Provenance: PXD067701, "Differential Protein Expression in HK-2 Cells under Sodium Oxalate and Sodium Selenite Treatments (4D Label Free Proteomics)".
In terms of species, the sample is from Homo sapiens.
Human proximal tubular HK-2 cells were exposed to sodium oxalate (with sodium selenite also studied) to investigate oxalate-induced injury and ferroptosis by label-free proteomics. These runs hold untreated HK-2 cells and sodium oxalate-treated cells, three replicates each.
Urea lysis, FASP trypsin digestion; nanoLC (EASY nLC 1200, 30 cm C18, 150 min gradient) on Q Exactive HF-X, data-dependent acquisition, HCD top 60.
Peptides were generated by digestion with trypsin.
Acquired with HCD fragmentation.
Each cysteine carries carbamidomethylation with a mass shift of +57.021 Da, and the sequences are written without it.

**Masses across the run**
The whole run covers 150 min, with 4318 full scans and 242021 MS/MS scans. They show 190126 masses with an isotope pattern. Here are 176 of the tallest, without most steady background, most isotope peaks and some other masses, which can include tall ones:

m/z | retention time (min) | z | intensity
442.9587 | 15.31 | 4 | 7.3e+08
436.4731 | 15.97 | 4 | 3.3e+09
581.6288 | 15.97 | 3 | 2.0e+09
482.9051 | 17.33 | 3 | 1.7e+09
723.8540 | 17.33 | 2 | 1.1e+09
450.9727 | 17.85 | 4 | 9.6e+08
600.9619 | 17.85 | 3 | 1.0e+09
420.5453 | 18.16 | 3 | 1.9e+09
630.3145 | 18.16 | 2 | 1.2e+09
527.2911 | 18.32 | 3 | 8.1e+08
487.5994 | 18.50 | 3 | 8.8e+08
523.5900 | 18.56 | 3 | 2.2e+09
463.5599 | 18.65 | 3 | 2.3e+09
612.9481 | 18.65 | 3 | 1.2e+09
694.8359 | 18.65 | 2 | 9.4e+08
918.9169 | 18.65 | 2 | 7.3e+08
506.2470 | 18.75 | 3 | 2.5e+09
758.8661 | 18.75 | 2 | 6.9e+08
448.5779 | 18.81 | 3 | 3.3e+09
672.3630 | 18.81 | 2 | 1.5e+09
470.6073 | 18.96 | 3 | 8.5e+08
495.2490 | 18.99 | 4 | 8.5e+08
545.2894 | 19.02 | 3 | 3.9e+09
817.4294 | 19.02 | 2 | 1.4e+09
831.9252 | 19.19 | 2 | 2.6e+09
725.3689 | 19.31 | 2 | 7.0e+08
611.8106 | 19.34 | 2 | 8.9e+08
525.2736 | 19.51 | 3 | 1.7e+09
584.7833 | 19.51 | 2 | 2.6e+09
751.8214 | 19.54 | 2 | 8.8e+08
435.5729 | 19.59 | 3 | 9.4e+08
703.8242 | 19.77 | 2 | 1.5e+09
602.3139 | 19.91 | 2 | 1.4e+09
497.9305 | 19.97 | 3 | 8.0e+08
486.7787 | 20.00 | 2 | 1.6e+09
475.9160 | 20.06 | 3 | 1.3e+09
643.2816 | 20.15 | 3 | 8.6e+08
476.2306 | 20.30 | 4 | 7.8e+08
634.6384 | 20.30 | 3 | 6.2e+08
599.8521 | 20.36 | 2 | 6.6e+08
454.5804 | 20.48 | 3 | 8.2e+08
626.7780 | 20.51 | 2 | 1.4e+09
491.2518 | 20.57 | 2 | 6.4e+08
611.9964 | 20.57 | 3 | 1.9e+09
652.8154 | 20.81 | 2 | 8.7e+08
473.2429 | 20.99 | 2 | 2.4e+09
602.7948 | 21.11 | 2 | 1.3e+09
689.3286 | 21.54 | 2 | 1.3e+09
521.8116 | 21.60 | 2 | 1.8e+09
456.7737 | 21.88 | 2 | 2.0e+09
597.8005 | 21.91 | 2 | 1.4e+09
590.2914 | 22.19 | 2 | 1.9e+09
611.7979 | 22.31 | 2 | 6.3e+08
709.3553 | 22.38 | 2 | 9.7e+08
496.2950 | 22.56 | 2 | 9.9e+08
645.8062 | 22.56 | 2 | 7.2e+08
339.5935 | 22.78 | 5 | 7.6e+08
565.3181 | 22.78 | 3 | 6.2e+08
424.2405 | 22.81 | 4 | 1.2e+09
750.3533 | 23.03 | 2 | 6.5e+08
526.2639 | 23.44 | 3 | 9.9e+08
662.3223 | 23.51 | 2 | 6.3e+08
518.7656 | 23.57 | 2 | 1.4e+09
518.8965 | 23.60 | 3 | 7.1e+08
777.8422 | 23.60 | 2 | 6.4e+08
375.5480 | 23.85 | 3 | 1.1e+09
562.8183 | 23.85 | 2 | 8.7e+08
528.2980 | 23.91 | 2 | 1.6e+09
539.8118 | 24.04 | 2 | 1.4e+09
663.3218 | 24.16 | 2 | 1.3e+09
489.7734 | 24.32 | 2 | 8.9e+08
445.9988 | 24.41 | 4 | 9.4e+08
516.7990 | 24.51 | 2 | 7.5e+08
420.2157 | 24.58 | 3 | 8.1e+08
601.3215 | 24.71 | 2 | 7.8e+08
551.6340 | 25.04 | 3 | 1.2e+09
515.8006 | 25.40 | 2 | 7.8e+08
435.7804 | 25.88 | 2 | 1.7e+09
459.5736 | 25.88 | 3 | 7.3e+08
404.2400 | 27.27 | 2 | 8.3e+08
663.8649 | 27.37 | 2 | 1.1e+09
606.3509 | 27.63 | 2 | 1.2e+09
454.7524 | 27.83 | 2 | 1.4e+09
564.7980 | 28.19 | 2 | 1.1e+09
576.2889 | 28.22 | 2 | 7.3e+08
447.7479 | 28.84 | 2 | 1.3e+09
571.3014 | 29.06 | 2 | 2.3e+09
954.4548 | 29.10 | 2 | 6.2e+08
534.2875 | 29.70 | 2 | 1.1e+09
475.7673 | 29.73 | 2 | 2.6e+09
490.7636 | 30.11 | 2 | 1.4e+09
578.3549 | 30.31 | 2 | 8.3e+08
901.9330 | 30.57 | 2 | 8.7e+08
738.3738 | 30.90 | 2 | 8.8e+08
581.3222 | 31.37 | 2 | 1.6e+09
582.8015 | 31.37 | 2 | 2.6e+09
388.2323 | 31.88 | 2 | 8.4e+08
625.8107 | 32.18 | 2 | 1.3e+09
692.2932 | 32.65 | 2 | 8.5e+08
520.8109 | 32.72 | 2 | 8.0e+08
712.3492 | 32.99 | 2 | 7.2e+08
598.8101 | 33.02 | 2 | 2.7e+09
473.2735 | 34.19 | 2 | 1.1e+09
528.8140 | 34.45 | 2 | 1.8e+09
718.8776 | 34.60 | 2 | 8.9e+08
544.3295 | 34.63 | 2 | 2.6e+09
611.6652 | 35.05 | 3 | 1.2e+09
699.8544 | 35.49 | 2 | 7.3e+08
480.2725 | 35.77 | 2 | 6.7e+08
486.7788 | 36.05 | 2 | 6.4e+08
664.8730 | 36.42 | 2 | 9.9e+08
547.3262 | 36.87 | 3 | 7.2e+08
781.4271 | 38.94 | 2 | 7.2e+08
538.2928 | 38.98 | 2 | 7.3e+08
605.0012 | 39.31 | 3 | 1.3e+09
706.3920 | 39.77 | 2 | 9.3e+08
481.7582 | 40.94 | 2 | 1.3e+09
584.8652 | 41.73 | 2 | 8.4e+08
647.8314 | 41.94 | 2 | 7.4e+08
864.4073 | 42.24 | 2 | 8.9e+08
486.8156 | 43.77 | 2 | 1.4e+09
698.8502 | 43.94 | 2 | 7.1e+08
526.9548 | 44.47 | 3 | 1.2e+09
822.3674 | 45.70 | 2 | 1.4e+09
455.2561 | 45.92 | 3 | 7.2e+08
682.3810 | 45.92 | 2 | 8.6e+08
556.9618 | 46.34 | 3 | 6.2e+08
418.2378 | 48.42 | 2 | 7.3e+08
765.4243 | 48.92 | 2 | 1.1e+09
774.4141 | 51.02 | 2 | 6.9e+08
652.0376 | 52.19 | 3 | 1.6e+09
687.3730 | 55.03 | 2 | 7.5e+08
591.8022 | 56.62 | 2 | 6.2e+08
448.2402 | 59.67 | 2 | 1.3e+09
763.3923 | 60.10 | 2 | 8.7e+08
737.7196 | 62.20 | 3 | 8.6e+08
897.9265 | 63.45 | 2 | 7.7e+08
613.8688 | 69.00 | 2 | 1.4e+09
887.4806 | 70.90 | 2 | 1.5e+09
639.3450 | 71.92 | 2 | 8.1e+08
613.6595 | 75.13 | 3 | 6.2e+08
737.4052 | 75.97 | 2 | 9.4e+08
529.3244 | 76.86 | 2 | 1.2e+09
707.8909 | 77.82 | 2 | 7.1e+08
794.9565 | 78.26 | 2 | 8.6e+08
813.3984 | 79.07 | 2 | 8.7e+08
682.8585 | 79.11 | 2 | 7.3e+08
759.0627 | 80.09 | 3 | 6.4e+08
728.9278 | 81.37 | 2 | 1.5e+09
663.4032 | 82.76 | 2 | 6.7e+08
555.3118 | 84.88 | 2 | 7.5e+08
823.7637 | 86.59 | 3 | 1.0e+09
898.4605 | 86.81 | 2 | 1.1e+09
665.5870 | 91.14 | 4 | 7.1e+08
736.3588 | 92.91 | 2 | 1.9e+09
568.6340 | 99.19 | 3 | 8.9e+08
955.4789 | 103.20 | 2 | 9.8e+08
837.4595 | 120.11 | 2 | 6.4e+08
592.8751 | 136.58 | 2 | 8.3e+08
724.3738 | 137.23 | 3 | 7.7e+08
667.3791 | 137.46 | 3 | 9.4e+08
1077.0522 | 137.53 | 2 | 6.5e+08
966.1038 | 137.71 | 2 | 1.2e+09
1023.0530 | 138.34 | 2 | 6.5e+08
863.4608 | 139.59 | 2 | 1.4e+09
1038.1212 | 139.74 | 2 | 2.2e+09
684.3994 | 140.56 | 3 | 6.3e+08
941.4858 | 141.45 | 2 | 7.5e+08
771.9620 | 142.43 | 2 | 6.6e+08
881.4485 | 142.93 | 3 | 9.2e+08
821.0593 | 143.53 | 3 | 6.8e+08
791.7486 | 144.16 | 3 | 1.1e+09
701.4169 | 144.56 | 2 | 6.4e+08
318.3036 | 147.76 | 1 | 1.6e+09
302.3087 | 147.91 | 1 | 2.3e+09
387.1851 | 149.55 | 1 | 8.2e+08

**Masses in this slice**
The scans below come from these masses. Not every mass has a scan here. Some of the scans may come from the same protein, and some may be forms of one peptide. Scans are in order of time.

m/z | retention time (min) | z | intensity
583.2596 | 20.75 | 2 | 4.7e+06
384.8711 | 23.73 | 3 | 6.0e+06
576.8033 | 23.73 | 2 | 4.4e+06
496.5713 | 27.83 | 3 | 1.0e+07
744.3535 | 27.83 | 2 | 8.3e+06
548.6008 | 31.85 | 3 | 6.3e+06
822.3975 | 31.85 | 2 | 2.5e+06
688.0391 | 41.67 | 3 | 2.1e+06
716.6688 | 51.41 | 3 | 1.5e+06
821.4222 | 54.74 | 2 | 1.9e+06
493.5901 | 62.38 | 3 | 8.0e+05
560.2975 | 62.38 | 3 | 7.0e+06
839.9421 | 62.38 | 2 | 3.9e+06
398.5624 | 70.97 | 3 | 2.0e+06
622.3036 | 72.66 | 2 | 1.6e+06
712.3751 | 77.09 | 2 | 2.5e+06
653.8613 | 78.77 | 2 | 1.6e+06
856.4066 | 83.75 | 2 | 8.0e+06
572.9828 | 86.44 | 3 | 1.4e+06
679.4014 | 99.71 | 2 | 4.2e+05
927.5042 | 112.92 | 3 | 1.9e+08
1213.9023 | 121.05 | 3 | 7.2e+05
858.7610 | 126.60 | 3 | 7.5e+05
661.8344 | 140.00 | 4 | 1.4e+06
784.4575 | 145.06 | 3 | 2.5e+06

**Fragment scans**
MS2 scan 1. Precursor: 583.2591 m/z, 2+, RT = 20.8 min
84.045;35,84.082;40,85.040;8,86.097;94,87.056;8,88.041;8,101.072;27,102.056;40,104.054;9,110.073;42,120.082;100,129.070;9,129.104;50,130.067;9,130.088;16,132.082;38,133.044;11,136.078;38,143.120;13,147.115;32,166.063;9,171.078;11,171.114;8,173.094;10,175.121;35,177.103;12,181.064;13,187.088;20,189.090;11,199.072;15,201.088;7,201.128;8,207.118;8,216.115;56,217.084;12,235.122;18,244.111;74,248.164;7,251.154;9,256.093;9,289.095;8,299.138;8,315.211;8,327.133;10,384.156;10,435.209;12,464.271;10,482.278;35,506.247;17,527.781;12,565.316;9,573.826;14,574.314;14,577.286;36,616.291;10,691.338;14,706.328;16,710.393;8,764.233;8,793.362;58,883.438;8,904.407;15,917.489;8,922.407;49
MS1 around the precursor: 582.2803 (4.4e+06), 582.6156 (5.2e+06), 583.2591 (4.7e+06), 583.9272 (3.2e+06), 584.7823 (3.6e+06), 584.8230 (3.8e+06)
Fragment assignments: imm. E-H2O = 84.045; imm. E = 102.056; imm. M = 104.054; y1+ = 175.121; a2+ = 216.115; b2+ = 244.111; y3+ = 435.209; y4+ = 506.247; y5+ = 577.286; y6+ = 706.328; y7+ = 793.362; y8+ = 922.407
Peptide candidates: {"GWESEAAMER": "99%"}
From: Cysteine desulfurase (NFS1, Q9Y697)

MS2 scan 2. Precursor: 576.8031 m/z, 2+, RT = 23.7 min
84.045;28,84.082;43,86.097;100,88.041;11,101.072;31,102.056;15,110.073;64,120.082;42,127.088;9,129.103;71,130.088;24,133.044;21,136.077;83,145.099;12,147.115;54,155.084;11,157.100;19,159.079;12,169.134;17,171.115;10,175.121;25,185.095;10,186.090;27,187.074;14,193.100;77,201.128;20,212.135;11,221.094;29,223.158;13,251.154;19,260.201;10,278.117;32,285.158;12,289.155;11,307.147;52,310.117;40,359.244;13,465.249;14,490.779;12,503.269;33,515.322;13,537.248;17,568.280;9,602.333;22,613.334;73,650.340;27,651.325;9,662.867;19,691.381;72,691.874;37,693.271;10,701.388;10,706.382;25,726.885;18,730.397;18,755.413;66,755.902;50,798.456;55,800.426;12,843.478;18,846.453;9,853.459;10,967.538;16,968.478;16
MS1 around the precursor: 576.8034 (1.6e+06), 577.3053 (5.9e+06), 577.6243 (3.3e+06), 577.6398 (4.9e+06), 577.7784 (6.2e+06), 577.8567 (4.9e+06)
Fragment assignments: imm. K-NH3 = 84.082; imm. L/I = 86.097; a1+ = 88.041; imm. H = 110.073; y1-H2O+ = 129.103; y1-NH3+ = 130.088; imm. C(cam) = 133.044; y1+ = 147.115; y2+ = 307.147; b3+ = 310.117; y8++ = 490.779; y4+ = 503.269; b5+ = 537.248; prec-NH3++ = 568.280; b6+ = 650.340; y6+ = 730.397; y7+ = 843.478; b8+ = 846.453
Peptide candidates: {"DGHLNLPVCK": "99%"}
From: General transcription factor 3C polypeptide 1 (GTF3C1, Q12789)

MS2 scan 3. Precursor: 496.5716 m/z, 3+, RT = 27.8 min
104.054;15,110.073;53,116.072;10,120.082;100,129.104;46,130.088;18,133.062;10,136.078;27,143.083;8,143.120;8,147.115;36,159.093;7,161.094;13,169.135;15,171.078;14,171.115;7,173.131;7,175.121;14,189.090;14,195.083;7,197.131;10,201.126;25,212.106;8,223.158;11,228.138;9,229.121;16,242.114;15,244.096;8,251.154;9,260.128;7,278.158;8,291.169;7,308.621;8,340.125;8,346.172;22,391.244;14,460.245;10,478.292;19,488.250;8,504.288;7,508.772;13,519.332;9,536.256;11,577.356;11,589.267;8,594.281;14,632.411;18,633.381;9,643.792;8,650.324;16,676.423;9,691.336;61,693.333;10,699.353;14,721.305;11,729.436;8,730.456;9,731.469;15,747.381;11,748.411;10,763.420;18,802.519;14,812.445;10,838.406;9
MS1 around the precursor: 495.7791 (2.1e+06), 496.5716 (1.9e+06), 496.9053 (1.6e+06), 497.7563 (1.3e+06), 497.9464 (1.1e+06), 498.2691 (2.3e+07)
Fragment assignments: imm. M = 104.054; imm. H = 110.073; imm. F = 120.082; y1-H2O+ = 129.104; y1-NH3+ = 130.088; y1+ = 147.115; b2+ = 212.106; y2+ = 278.158; y6++ = 346.172; int PVSDH = 536.256; y10++ = 589.267; y5+ = 594.281; y6+ = 691.336; y7+ = 838.406
Peptide candidates: {"NPVSDHFPVGCMK": "99%"}
From: Ribosomal RNA small subunit methyltransferase NEP1 (EMG1, Q92979)

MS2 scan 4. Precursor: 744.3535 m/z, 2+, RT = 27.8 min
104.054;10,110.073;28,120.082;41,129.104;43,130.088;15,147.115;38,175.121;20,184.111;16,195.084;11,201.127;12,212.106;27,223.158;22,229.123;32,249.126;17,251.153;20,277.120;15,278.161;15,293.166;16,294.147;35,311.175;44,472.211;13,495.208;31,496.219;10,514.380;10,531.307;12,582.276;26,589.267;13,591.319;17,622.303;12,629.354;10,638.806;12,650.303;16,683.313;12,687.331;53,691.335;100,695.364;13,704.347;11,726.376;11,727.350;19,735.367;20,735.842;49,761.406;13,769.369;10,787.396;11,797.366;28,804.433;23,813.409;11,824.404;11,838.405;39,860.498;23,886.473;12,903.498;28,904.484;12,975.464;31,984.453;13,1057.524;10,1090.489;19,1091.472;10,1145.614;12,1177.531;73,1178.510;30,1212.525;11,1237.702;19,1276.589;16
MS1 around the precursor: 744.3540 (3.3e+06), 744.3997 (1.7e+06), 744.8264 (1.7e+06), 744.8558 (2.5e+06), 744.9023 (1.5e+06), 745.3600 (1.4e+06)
Same neutral mass as scan 3, in a different charge state and at about the same time. The peaks in common include scan 3's b2+, y1+, y2+, y6+, y7+ and y10++.
Fragment assignments: imm. M = 104.054; imm. H = 110.073; imm. F = 120.082; y1-H2O+ = 129.104; y1-NH3+ = 130.088; y1+ = 147.115; a2+ = 184.111; b2+ = 212.106; y2+ = 278.161; b3-H2O+ = 293.166; b3-NH3+ = 294.147; b3+ = 311.175; y4+ = 495.208; y10++ = 589.267; a6+ = 622.303; y11++ = 638.806; b6+ = 650.303; y12++ = 687.331; y6+ = 691.335; prec-NH3++ = 735.842; a7+ = 769.369; b7+ = 797.366; y7+ = 838.405; y8+ = 975.464; y9+ = 1090.489; y10+ = 1177.531; y11+ = 1276.589
Peptide candidates: {"NPVSDHFPVGCMK": "99%"}
From: Ribosomal RNA small subunit methyltransferase NEP1 (EMG1, Q92979)

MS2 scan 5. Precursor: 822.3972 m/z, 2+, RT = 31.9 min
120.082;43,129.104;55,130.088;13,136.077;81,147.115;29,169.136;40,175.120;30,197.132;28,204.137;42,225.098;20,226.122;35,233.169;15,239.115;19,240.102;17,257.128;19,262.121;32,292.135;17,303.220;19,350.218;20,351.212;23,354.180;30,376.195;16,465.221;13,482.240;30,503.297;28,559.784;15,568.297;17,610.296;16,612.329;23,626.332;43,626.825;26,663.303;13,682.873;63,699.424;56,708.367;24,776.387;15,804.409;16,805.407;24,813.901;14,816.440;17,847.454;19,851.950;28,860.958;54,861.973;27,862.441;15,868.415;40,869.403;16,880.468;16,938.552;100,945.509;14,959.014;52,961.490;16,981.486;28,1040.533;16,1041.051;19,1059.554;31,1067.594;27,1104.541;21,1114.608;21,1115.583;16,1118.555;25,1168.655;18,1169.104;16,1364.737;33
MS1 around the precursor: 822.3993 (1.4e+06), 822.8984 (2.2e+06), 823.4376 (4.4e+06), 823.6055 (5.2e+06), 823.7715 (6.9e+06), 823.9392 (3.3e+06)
Fragment assignments: imm. F = 120.082; y1-H2O+ = 129.104; y1-NH3+ = 130.088; imm. Y = 136.077; y1+ = 147.115; y2+ = 204.137; b2+ = 262.121; y3+ = 351.212; y10-H2O++ = 482.240; y11++ = 559.784; y12++ = 610.296; b5+ = 663.303; y8+ = 708.367; b6+ = 776.387; y9+ = 868.415; y10+ = 981.486; y11+ = 1118.555
Peptide candidates: {"FNYTHICAGASAFGK": "99%"}
From: Electron transfer flavoprotein subunit alpha, mitochondrial (ETFA, P13804)

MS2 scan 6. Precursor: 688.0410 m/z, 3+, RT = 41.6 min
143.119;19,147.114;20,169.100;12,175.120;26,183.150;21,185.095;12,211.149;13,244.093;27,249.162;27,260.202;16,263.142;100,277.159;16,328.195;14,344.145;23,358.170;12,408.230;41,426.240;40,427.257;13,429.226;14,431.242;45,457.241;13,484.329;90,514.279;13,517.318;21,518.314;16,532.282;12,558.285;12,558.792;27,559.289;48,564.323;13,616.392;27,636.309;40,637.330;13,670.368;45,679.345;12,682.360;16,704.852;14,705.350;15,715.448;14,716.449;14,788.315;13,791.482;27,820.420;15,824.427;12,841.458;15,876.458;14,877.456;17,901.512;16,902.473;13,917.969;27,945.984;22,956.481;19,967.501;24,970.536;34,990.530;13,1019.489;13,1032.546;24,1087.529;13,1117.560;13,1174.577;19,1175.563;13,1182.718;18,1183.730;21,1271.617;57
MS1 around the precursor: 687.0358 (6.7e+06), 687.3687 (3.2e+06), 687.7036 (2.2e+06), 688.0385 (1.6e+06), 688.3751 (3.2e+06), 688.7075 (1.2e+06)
Fragment assignments: y1+ = 175.120; b2-NH3+ = 211.149; int VDLV = 427.257; y4+ = 484.329; y11++ = 636.309; prec-NH3+++ = 682.360; b7+ = 791.482; y7-NH3+ = 824.427; y7+ = 841.458; y16++ = 917.969; y8+ = 956.481; y17++ = 967.501; y9+ = 1087.529; y10+ = 1174.577; y11+ = 1271.617
Peptide candidates: {"KVDLVVHPSMDQNDPLVR": "90%"}
From: General transcription factor 3C polypeptide 1 (GTF3C1, Q12789)

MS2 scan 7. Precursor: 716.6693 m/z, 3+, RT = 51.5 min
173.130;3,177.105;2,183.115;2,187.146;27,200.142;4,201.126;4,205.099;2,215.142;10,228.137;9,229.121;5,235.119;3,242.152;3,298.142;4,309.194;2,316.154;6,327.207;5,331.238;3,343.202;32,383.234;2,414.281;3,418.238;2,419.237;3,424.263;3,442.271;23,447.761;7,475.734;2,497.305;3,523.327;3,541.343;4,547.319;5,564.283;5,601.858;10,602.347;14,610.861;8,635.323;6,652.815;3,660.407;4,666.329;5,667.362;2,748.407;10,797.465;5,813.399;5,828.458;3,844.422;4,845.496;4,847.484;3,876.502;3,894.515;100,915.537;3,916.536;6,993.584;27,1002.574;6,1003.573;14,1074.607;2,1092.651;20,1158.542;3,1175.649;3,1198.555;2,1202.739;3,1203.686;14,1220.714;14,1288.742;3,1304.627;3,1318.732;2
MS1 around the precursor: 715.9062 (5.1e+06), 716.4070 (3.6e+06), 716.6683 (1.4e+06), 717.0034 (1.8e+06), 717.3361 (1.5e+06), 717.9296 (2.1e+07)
Fragment assignments: y8++ = 475.734; y12++ = 652.815; y6+ = 666.329; y7+ = 813.399; y12+ = 1304.627
Peptide candidates: {"SPYDHMLPGAEHFAEYAGR": "80%"}
From: 3-mercaptopyruvate sulfurtransferase (MPST, P25325), if the peptide is right

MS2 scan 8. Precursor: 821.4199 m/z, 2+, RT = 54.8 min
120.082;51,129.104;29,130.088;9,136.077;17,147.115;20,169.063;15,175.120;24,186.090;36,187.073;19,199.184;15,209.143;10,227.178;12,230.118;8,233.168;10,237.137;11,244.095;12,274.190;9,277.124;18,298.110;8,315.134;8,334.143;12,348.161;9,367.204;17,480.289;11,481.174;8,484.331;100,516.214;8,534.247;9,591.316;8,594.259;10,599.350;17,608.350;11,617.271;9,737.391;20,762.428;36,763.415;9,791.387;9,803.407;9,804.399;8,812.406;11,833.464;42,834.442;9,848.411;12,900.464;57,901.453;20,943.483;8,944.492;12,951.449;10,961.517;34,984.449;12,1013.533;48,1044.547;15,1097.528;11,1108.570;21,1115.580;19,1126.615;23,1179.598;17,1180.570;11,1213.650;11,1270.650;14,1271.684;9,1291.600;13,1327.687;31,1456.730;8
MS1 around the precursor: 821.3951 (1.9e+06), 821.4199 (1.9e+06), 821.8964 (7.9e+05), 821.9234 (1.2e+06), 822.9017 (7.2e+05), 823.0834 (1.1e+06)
Fragment assignments: y1-H2O+ = 129.104; y1-NH3+ = 130.088; imm. Y = 136.077; y1+ = 147.115; b2-NH3+ = 169.063; b2+ = 186.090; int EGG = 244.095; b3-NH3+ = 298.110; b3+ = 315.134; y3+ = 367.204; y4+ = 480.289; b6+ = 516.214; y5-NH3+ = 591.316; y5+ = 608.350; y6+ = 737.391; prec-H2O++ = 812.406; y7+ = 900.464; y8+ = 1013.533; y9+ = 1126.615; y10+ = 1213.650; y11+ = 1270.650; y12+ = 1327.687; y13+ = 1456.730
Peptide candidates: {"ANEGGSLLYEQLGYK": "99%"}
From: Sodium-coupled neutral amino acid symporter 2 (SLC38A2, Q96QD8)

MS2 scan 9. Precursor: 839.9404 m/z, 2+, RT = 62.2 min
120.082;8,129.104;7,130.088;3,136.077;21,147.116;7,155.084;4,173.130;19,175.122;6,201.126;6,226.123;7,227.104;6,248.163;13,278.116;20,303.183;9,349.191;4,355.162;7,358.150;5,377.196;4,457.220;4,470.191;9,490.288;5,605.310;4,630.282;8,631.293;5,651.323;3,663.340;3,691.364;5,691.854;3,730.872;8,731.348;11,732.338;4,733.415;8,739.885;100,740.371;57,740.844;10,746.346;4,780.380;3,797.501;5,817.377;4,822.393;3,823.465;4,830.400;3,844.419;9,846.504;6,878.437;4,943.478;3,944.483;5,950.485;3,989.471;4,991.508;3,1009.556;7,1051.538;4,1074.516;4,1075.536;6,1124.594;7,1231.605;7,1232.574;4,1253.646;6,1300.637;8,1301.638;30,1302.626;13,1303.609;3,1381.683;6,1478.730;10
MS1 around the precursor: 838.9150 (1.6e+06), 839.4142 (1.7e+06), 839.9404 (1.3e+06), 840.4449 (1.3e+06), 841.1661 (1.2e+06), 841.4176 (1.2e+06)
Fragment assignments: y1-H2O+ = 129.104; y1-NH3+ = 130.088; imm. Y = 136.077; y1+ = 147.116; int PG = 155.084; a2+ = 173.130; b2+ = 201.126; int PGA = 226.123; y2+ = 248.163; int PGAE = 355.162; y3+ = 377.196; int PGAED = 470.191; y4+ = 490.288; y5+ = 605.310; y12++ = 691.364; y13-H2O++ = 730.872; y13-NH3++ = 731.348; y6+ = 733.415; y13++ = 739.885; y7+ = 846.504; y8+ = 1009.556; y9+ = 1124.594; y10+ = 1253.646; y12+ = 1381.683; y13+ = 1478.730
Peptide candidates: {"SLPGAEDYIKDLETK": "99%"}
From: Cartilage-associated protein (CRTAP, O75718)

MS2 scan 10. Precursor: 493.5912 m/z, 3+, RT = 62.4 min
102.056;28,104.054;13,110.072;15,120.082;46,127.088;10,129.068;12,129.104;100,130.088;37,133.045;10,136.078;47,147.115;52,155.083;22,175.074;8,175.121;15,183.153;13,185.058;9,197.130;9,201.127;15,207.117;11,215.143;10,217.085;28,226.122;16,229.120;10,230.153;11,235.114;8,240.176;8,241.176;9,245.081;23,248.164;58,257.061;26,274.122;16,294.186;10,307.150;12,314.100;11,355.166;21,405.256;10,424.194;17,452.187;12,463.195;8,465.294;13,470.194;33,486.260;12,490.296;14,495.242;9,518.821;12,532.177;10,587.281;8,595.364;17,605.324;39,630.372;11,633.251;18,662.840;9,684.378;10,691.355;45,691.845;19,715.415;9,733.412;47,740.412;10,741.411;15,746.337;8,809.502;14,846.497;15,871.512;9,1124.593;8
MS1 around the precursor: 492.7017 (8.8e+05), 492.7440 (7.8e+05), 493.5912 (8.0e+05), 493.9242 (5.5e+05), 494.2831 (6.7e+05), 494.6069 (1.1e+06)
Compared with scan 9, this peptide measures about 200.11 Da lighter. The two peak together, so the shorter may have broken off the longer in the ion source. The peaks in common include scan 9's y1+, y2+, y4+, y5+, y6+, y7+, y9+ and y12++.
Fragment assignments: imm. E = 102.056; a2+ = 127.088; int GA = 129.068; y1-H2O+ = 129.104; y1-NH3+ = 130.088; imm. Y = 136.078; y1+ = 147.115; b2+ = 155.083; int DL-CO = 201.127; int ED-CO = 217.085; b3+ = 226.122; int DL = 229.120; y2-H2O+ = 230.153; int ED = 245.081; y2+ = 248.164; b4+ = 355.166; int YIK = 405.256; b5-H2O+ = 452.187; b5+ = 470.194; int KDLE = 486.260; y4+ = 490.296; b9++ = 495.242; y5+ = 605.324; b6+ = 633.251; y11++ = 662.840; y12++ = 691.355; y6-H2O+ = 715.415; y6+ = 733.412; b7+ = 746.337; y7+ = 846.497; y9+ = 1124.593
Peptide candidates: {"PGAEDYIKDLETK": "99%"}
From: Cartilage-associated protein (CRTAP, O75718)

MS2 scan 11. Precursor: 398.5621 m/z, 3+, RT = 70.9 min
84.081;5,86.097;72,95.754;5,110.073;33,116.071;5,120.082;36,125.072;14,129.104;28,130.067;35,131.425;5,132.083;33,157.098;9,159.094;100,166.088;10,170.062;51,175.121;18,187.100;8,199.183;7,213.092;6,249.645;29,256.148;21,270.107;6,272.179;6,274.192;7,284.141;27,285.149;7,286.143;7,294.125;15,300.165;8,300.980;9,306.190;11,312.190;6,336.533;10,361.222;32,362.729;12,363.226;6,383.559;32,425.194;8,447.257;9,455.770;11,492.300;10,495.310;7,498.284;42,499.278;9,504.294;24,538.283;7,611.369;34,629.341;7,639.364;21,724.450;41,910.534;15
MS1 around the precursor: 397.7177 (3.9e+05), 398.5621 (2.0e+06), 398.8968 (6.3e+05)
Fragment assignments: imm. L/I = 86.097; imm. H = 110.073; imm. W = 159.094; y1+ = 175.121; y4++ = 249.645; a2+ = 256.148; y2+ = 274.192; b2+ = 284.141; y5++ = 306.190; y8+++ = 336.533; y3+ = 361.222; y6++ = 362.729; y7-NH3++ = 447.257; y7++ = 455.770; y4+ = 498.284; y8++ = 504.294; y5+ = 611.369; y6+ = 724.450; y7+ = 910.534
Peptide candidates: {"WPWLLHSVR": "99%"}
From: General transcription factor 3C polypeptide 1 (GTF3C1, Q12789)

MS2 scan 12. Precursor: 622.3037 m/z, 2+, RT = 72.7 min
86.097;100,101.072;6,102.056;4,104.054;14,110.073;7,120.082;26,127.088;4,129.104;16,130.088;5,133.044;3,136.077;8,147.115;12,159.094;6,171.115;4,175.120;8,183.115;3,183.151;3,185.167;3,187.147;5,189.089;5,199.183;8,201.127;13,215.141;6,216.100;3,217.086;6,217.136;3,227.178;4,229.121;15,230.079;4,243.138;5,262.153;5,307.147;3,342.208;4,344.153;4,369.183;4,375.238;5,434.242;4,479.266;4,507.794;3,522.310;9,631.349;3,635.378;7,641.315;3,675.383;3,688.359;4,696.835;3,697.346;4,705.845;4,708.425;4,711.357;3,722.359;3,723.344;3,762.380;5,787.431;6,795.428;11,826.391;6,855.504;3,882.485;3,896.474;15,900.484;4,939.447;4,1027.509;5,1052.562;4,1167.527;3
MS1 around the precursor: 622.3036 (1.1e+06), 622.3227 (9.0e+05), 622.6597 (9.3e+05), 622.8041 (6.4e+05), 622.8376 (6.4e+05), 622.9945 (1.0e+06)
Fragment assignments: imm. L/I = 86.097; imm. M = 104.054; imm. F = 120.082; imm. C(cam) = 133.044; y1+ = 175.120; int LS-H2O = 183.115; a2+ = 189.089; int LS = 201.127; b2+ = 217.086; y2+ = 262.153; y3+ = 375.238; y4+ = 522.310; y5+ = 635.378; y6+ = 795.428; y7+ = 896.474; y8+ = 1027.509
Peptide candidates: {"DTMTCLFLSR": "99%"}
From: ATPase MORC2 (MORC2, Q9Y6X9)

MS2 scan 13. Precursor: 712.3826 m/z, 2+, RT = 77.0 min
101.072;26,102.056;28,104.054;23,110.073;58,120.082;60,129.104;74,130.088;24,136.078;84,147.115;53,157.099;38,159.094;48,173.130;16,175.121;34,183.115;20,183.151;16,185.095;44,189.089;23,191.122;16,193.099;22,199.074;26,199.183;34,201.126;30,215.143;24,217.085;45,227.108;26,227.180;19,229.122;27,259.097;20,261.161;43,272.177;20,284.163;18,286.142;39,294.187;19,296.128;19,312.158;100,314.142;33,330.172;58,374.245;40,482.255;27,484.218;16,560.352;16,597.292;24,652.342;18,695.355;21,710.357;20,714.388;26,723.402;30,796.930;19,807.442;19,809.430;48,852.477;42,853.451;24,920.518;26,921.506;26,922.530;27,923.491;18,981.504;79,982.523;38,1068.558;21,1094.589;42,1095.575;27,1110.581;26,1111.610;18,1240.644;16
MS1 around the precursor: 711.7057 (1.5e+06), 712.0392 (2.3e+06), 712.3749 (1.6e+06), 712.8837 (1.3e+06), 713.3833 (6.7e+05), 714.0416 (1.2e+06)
Fragment assignments: imm. E = 102.056; y1-H2O+ = 129.104; y1-NH3+ = 130.088; imm. Y = 136.078; y1+ = 147.115; a2+ = 189.089; b2-H2O+ = 199.074; b2+ = 217.085; y2+ = 261.161; b3-H2O+ = 312.158; b3+ = 330.172; y3+ = 374.245; y8-H2O++ = 482.255; y5+ = 560.352; y6+ = 723.402; y8+ = 981.504; y9+ = 1094.589
Peptide candidates: {"DTLLEEYSVLNK": "99%"}
From: CAAX prenyl protease 1 homolog (ZMPSTE24, O75844)

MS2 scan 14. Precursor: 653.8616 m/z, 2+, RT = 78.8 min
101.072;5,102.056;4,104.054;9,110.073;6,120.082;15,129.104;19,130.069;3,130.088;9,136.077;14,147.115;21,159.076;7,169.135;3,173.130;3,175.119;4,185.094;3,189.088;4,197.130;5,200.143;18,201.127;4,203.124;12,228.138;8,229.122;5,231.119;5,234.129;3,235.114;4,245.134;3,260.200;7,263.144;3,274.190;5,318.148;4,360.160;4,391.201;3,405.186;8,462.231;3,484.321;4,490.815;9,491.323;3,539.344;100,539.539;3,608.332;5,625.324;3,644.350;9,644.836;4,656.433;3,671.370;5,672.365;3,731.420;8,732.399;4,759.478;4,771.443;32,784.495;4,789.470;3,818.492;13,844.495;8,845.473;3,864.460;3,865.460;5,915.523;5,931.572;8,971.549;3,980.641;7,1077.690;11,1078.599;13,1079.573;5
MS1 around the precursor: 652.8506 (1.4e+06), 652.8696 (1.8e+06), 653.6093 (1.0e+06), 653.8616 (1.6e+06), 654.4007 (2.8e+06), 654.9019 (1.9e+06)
Fragment assignments: imm. F = 120.082; y1+ = 175.119; b2+ = 189.088; y2+ = 274.190; b3-H2O+ = 318.148; b7+ = 732.399; y7+ = 771.443; y9+ = 971.549
Peptide candidates: {"TSFSIPVVSDVR": "70%"}
From: Ribosomal RNA small subunit methyltransferase NEP1 (EMG1, Q92979), if the peptide is right

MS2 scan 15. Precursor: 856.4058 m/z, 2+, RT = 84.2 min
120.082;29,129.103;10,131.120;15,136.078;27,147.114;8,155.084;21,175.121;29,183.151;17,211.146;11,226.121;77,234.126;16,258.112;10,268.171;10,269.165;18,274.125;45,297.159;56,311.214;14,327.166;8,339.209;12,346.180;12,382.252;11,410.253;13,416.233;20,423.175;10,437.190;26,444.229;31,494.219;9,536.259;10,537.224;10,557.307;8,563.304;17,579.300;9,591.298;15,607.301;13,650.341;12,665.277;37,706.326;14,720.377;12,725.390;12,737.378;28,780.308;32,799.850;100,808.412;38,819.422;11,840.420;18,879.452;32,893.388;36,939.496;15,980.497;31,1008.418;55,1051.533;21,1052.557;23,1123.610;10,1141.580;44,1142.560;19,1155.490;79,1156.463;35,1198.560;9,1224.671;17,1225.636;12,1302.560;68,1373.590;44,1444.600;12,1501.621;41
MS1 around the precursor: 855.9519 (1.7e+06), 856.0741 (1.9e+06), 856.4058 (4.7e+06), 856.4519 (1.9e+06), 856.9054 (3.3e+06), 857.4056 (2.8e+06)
Fragment assignments: imm. F = 120.082; y1+ = 175.121; a2+ = 183.151; b2+ = 211.146; int PGA = 226.121; b3+ = 268.171; int PGAA = 297.159; b4+ = 339.209; int PGAAF = 444.229; y4+ = 537.224; b6+ = 557.307; int PGAAFF = 591.298; y5+ = 665.277; y6+ = 780.308; y14++ = 799.850; b8+ = 819.422; y7+ = 893.388; y8+ = 1008.418; y9+ = 1155.490; y10+ = 1302.560; y11+ = 1373.590; y12+ = 1444.600; y13+ = 1501.621
Peptide candidates: {"IPGAAFFDIDQCSDR": "99%"}
From: 3-mercaptopyruvate sulfurtransferase (MPST, P25325)

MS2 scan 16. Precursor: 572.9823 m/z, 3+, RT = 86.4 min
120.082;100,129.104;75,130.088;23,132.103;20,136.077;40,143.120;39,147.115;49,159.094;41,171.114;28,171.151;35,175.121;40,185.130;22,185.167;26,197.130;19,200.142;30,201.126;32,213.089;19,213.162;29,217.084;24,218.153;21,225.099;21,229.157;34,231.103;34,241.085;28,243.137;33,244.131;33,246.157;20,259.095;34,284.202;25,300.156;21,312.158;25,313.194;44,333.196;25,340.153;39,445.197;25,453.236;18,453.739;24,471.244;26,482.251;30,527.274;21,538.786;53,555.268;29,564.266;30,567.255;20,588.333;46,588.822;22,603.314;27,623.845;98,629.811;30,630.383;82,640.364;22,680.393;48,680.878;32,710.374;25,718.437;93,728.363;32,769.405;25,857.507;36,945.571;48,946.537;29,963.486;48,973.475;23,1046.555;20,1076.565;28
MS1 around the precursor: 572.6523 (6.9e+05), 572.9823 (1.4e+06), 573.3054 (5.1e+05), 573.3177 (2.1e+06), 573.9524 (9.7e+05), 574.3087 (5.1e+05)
Fragment assignments: y1-H2O+ = 129.104; y1-NH3+ = 130.088; y1+ = 147.115; imm. W = 159.094; a2+ = 231.103; b2-H2O+ = 241.085; b2+ = 259.095; int VLA = 284.202; y2+ = 333.196; b3-H2O+ = 340.153; b4-H2O+ = 453.236; y7++ = 453.739; b4+ = 471.244; y8++ = 482.251; y4+ = 527.274; y9++ = 538.786; y10++ = 588.333; y11++ = 623.845; y5+ = 640.364; y12++ = 680.393; y6+ = 769.405; y8+ = 963.486; y9+ = 1076.565
Peptide candidates: {"EEVLAVLGHELGHWK": "99%"}
From: CAAX prenyl protease 1 homolog (ZMPSTE24, O75844)

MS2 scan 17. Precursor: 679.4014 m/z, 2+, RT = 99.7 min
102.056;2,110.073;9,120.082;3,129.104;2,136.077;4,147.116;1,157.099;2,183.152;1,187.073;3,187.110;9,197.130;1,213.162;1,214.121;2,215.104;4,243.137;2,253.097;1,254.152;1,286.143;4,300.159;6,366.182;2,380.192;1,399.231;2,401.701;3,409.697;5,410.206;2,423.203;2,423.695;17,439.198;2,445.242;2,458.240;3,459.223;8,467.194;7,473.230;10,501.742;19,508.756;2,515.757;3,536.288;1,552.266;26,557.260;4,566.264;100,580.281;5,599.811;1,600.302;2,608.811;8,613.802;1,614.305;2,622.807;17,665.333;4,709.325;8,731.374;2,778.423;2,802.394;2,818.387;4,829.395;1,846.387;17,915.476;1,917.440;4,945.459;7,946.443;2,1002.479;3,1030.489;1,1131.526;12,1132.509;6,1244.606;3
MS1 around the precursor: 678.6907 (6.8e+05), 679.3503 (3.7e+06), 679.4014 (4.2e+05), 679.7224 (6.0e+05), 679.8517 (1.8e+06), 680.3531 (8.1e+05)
Fragment assignments: nothing assigned
Peptide candidates: no peptide assigned

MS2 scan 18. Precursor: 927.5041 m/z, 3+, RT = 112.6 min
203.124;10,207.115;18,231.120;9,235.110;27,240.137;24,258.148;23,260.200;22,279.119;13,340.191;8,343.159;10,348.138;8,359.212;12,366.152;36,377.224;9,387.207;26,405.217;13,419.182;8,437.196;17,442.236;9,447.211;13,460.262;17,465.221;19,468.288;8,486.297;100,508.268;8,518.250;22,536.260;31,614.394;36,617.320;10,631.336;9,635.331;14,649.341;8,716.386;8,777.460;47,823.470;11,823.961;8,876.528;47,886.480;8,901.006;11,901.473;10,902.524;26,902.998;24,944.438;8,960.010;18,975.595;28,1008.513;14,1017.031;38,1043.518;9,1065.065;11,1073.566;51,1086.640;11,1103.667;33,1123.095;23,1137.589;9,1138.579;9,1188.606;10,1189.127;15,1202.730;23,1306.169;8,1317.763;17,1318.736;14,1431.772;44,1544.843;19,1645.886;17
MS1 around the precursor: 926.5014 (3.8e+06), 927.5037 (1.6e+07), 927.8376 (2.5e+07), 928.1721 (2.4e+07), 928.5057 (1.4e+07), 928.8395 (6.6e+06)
Fragment assignments: b2-H2O+ = 240.137; b2+ = 258.148; a3+ = 377.224; b3-H2O+ = 387.207; b3+ = 405.217; b8++ = 460.262; b9-H2O++ = 508.268; y12++ = 716.386; b16++ = 901.473; b18++ = 1008.513; y18++ = 1065.065; y12+ = 1431.772; y13+ = 1544.843
Peptide candidates: {"EKFSSALRNSNLEIPDTLQELFAR at M+2": "45%"}
From: General transcription factor 3C polypeptide 1 (GTF3C1, Q12789), if the peptide is right

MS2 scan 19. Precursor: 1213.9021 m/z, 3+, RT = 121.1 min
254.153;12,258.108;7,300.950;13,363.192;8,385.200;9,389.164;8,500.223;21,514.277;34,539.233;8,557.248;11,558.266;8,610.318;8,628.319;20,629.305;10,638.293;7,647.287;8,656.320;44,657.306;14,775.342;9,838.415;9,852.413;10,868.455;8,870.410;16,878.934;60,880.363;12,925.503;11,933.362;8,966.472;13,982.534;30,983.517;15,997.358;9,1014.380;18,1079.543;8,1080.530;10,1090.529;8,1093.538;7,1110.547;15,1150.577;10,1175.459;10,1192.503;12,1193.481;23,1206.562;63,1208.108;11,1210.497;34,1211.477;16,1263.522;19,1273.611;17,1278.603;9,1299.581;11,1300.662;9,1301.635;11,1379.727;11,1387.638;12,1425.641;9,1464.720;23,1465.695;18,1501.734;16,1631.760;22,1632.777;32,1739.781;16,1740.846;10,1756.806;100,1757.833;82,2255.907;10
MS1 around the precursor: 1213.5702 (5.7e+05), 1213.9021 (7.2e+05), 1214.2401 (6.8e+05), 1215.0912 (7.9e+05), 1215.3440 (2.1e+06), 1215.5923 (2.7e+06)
Fragment assignments: y12-H2O++ = 628.319; y8+ = 868.455; y17-NH3++ = 870.410; y17++ = 878.934; b8+ = 1014.380; y11-NH3+ = 1093.538; y11+ = 1110.547; b10-NH3+ = 1193.481; b10+ = 1210.497; y12+ = 1273.611; y14+ = 1501.734; y17-NH3+ = 1739.781; y17+ = 1756.806
Peptide candidates: {"CWSSDTYNPVP(+15.99)GVMDGVPSANNYQGGFGTTLMAK at M+2": "25%", "CWSSDTYNPVPGVM(+15.99)DGVPSANNYQGGFGTTLMAK at M+2": "15%"}
From: 3-hydroxyisobutyrate dehydrogenase, mitochondrial (HIBADH, P31937), if the peptide is right

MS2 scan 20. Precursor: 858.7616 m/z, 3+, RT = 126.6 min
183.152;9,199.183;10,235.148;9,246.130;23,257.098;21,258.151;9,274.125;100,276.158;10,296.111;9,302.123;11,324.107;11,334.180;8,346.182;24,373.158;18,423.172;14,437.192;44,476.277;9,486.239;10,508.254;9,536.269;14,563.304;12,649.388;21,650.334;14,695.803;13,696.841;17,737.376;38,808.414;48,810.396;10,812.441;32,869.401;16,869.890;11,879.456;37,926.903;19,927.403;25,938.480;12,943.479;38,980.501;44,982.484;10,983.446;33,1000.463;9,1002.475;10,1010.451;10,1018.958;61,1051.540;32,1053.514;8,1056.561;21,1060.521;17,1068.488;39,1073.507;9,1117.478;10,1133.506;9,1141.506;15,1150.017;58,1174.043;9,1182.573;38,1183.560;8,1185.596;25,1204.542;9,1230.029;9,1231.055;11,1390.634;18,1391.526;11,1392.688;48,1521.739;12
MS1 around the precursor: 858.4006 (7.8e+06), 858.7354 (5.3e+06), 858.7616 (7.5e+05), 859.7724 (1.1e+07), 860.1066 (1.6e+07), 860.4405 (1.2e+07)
Fragment assignments: nothing assigned
Peptide candidates: none found

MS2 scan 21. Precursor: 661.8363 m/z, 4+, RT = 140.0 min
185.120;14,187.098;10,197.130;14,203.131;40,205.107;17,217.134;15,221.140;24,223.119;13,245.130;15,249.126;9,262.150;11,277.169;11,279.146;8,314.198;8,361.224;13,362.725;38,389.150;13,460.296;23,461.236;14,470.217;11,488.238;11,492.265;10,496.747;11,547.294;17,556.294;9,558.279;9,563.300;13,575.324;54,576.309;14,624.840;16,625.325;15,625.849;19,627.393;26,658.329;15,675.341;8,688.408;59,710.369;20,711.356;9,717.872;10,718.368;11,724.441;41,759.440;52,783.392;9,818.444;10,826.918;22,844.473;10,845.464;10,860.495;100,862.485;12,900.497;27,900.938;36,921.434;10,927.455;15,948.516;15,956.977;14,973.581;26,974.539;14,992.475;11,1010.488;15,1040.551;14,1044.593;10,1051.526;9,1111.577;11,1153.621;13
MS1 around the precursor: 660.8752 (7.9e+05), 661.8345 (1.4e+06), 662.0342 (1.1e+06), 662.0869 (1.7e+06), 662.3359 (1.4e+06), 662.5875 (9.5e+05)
Fragment assignments: a2+ = 217.134; b2+ = 245.130; y5++ = 314.198; y6++ = 362.725; int SDW = 389.150; y9-H2O++ = 547.294; y9++ = 556.294; y10++ = 624.840; y5+ = 627.393; y11++ = 717.872; y11++ M+1 = 718.368; y6+ = 724.441; y12++ = 783.392; y13++ = 826.918; y7-NH3+ = 844.473; y8+ = 948.516; y15++ = 956.977; b8+ = 992.475; y9+ = 1111.577
Peptide candidates: {"FPVSDWLFSMWHYSHPPLLER": "99%"}
From: CAAX prenyl protease 1 homolog (ZMPSTE24, O75844)

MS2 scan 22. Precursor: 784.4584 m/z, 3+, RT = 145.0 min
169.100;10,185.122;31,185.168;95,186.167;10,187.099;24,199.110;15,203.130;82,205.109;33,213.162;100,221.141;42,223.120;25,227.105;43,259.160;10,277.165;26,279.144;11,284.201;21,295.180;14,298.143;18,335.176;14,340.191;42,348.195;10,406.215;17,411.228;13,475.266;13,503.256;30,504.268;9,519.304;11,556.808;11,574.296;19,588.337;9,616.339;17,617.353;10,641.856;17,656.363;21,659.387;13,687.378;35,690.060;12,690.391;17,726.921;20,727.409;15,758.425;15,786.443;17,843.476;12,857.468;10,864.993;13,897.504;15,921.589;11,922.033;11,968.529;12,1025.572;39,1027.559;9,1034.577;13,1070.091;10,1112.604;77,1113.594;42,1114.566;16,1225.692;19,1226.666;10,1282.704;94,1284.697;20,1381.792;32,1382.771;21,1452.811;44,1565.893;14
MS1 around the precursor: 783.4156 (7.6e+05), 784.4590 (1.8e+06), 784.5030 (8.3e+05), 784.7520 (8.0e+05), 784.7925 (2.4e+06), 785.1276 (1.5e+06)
Fragment assignments: int AP = 169.100; a2+ = 185.168; int PE-CO = 199.110; b2+ = 213.162; int PE = 227.105; b3+ = 284.201; int APE = 298.143; y3+ = 335.176; int PEL = 340.191; int YIA = 348.195; y4+ = 406.215; int APEL = 411.228; int PELY = 503.256; y5+ = 519.304; y11++ = 556.808; int PELYI = 616.339; y13++ = 641.856; y6+ = 656.363; int PELYIA = 687.378; y15++ = 726.921; b7+ = 786.443; y17++ = 864.993; y8+ = 897.504; y9+ = 968.529; y10+ = 1025.572; y20++ = 1034.577; y21++ = 1070.091; y11+ = 1112.604; y12+ = 1225.692; y13+ = 1282.704; y14+ = 1381.792; y15+ = 1452.811; y16+ = 1565.893
Peptide candidates: {"IVAPELYIAVGISGAIQHLAGMK": "99%"}
From: Electron transfer flavoprotein subunit alpha, mitochondrial (ETFA, P13804)

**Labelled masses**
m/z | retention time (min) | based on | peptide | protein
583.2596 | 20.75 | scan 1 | GWESEAAMER | NFS1
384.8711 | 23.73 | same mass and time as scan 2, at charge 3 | DGHLNLPVCK | GTF3C1
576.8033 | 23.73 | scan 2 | DGHLNLPVCK | GTF3C1
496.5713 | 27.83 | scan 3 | NPVSDHFPVGCMK | EMG1
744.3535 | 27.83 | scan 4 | NPVSDHFPVGCMK | EMG1
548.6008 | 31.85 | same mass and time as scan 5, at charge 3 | FNYTHICAGASAFGK | ETFA
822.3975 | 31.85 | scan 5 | FNYTHICAGASAFGK | ETFA
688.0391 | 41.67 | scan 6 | KVDLVVHPSMDQNDPLVR | GTF3C1
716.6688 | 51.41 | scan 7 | SPYDHMLPGAEHFAEYAGR (uncertain) | MPST, if the peptide is right
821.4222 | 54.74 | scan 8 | ANEGGSLLYEQLGYK | SLC38A2
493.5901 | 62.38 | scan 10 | PGAEDYIKDLETK | CRTAP
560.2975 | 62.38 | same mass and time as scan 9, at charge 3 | SLPGAEDYIKDLETK | CRTAP
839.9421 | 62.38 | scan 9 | SLPGAEDYIKDLETK | CRTAP
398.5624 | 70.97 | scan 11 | WPWLLHSVR | GTF3C1
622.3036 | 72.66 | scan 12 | DTMTCLFLSR | MORC2
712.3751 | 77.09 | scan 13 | DTLLEEYSVLNK | ZMPSTE24
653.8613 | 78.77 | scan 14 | TSFSIPVVSDVR (uncertain) | EMG1, if the peptide is right
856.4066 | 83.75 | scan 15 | IPGAAFFDIDQCSDR | MPST
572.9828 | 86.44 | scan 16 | EEVLAVLGHELGHWK | ZMPSTE24
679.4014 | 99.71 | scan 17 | unknown | -
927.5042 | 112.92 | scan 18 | EKFSSALRNSNLEIPDTLQELFAR at M+2 (only a guess) | GTF3C1, if the peptide is right
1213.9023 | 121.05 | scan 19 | CWSSDTYNPVP(+15.99)GVMDGVPSANNYQGGFGTTLMAK at M+2 (only a guess) | HIBADH, if the peptide is right
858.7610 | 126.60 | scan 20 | unknown | -
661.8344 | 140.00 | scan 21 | FPVSDWLFSMWHYSHPPLLER | ZMPSTE24
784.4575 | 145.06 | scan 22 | IVAPELYIAVGISGAIQHLAGMK | ETFA

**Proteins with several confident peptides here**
- Scans 2, 6 and 11: 3 peptides of General transcription factor 3C polypeptide 1 (GTF3C1, Q12789). These scans cover residues 687-704, 1810-1818 and 1991-2000 of its 2109 residues. Scan 18 may belong here too.
- Scans 5 and 22: 2 peptides of Electron transfer flavoprotein subunit alpha, mitochondrial (ETFA, P13804). These scans cover residues 103-117 and 269-291 of its 333 residues.
- Scans 9 and 10: 2 peptides of Cartilage-associated protein (CRTAP, O75718). These scans cover residues 190-204 of its 401 residues.
- Scans 13, 16 and 21: 3 peptides of CAAX prenyl protease 1 homolog (ZMPSTE24, O75844). These scans cover residues 281-292, 327-341 and 445-465 of its 475 residues.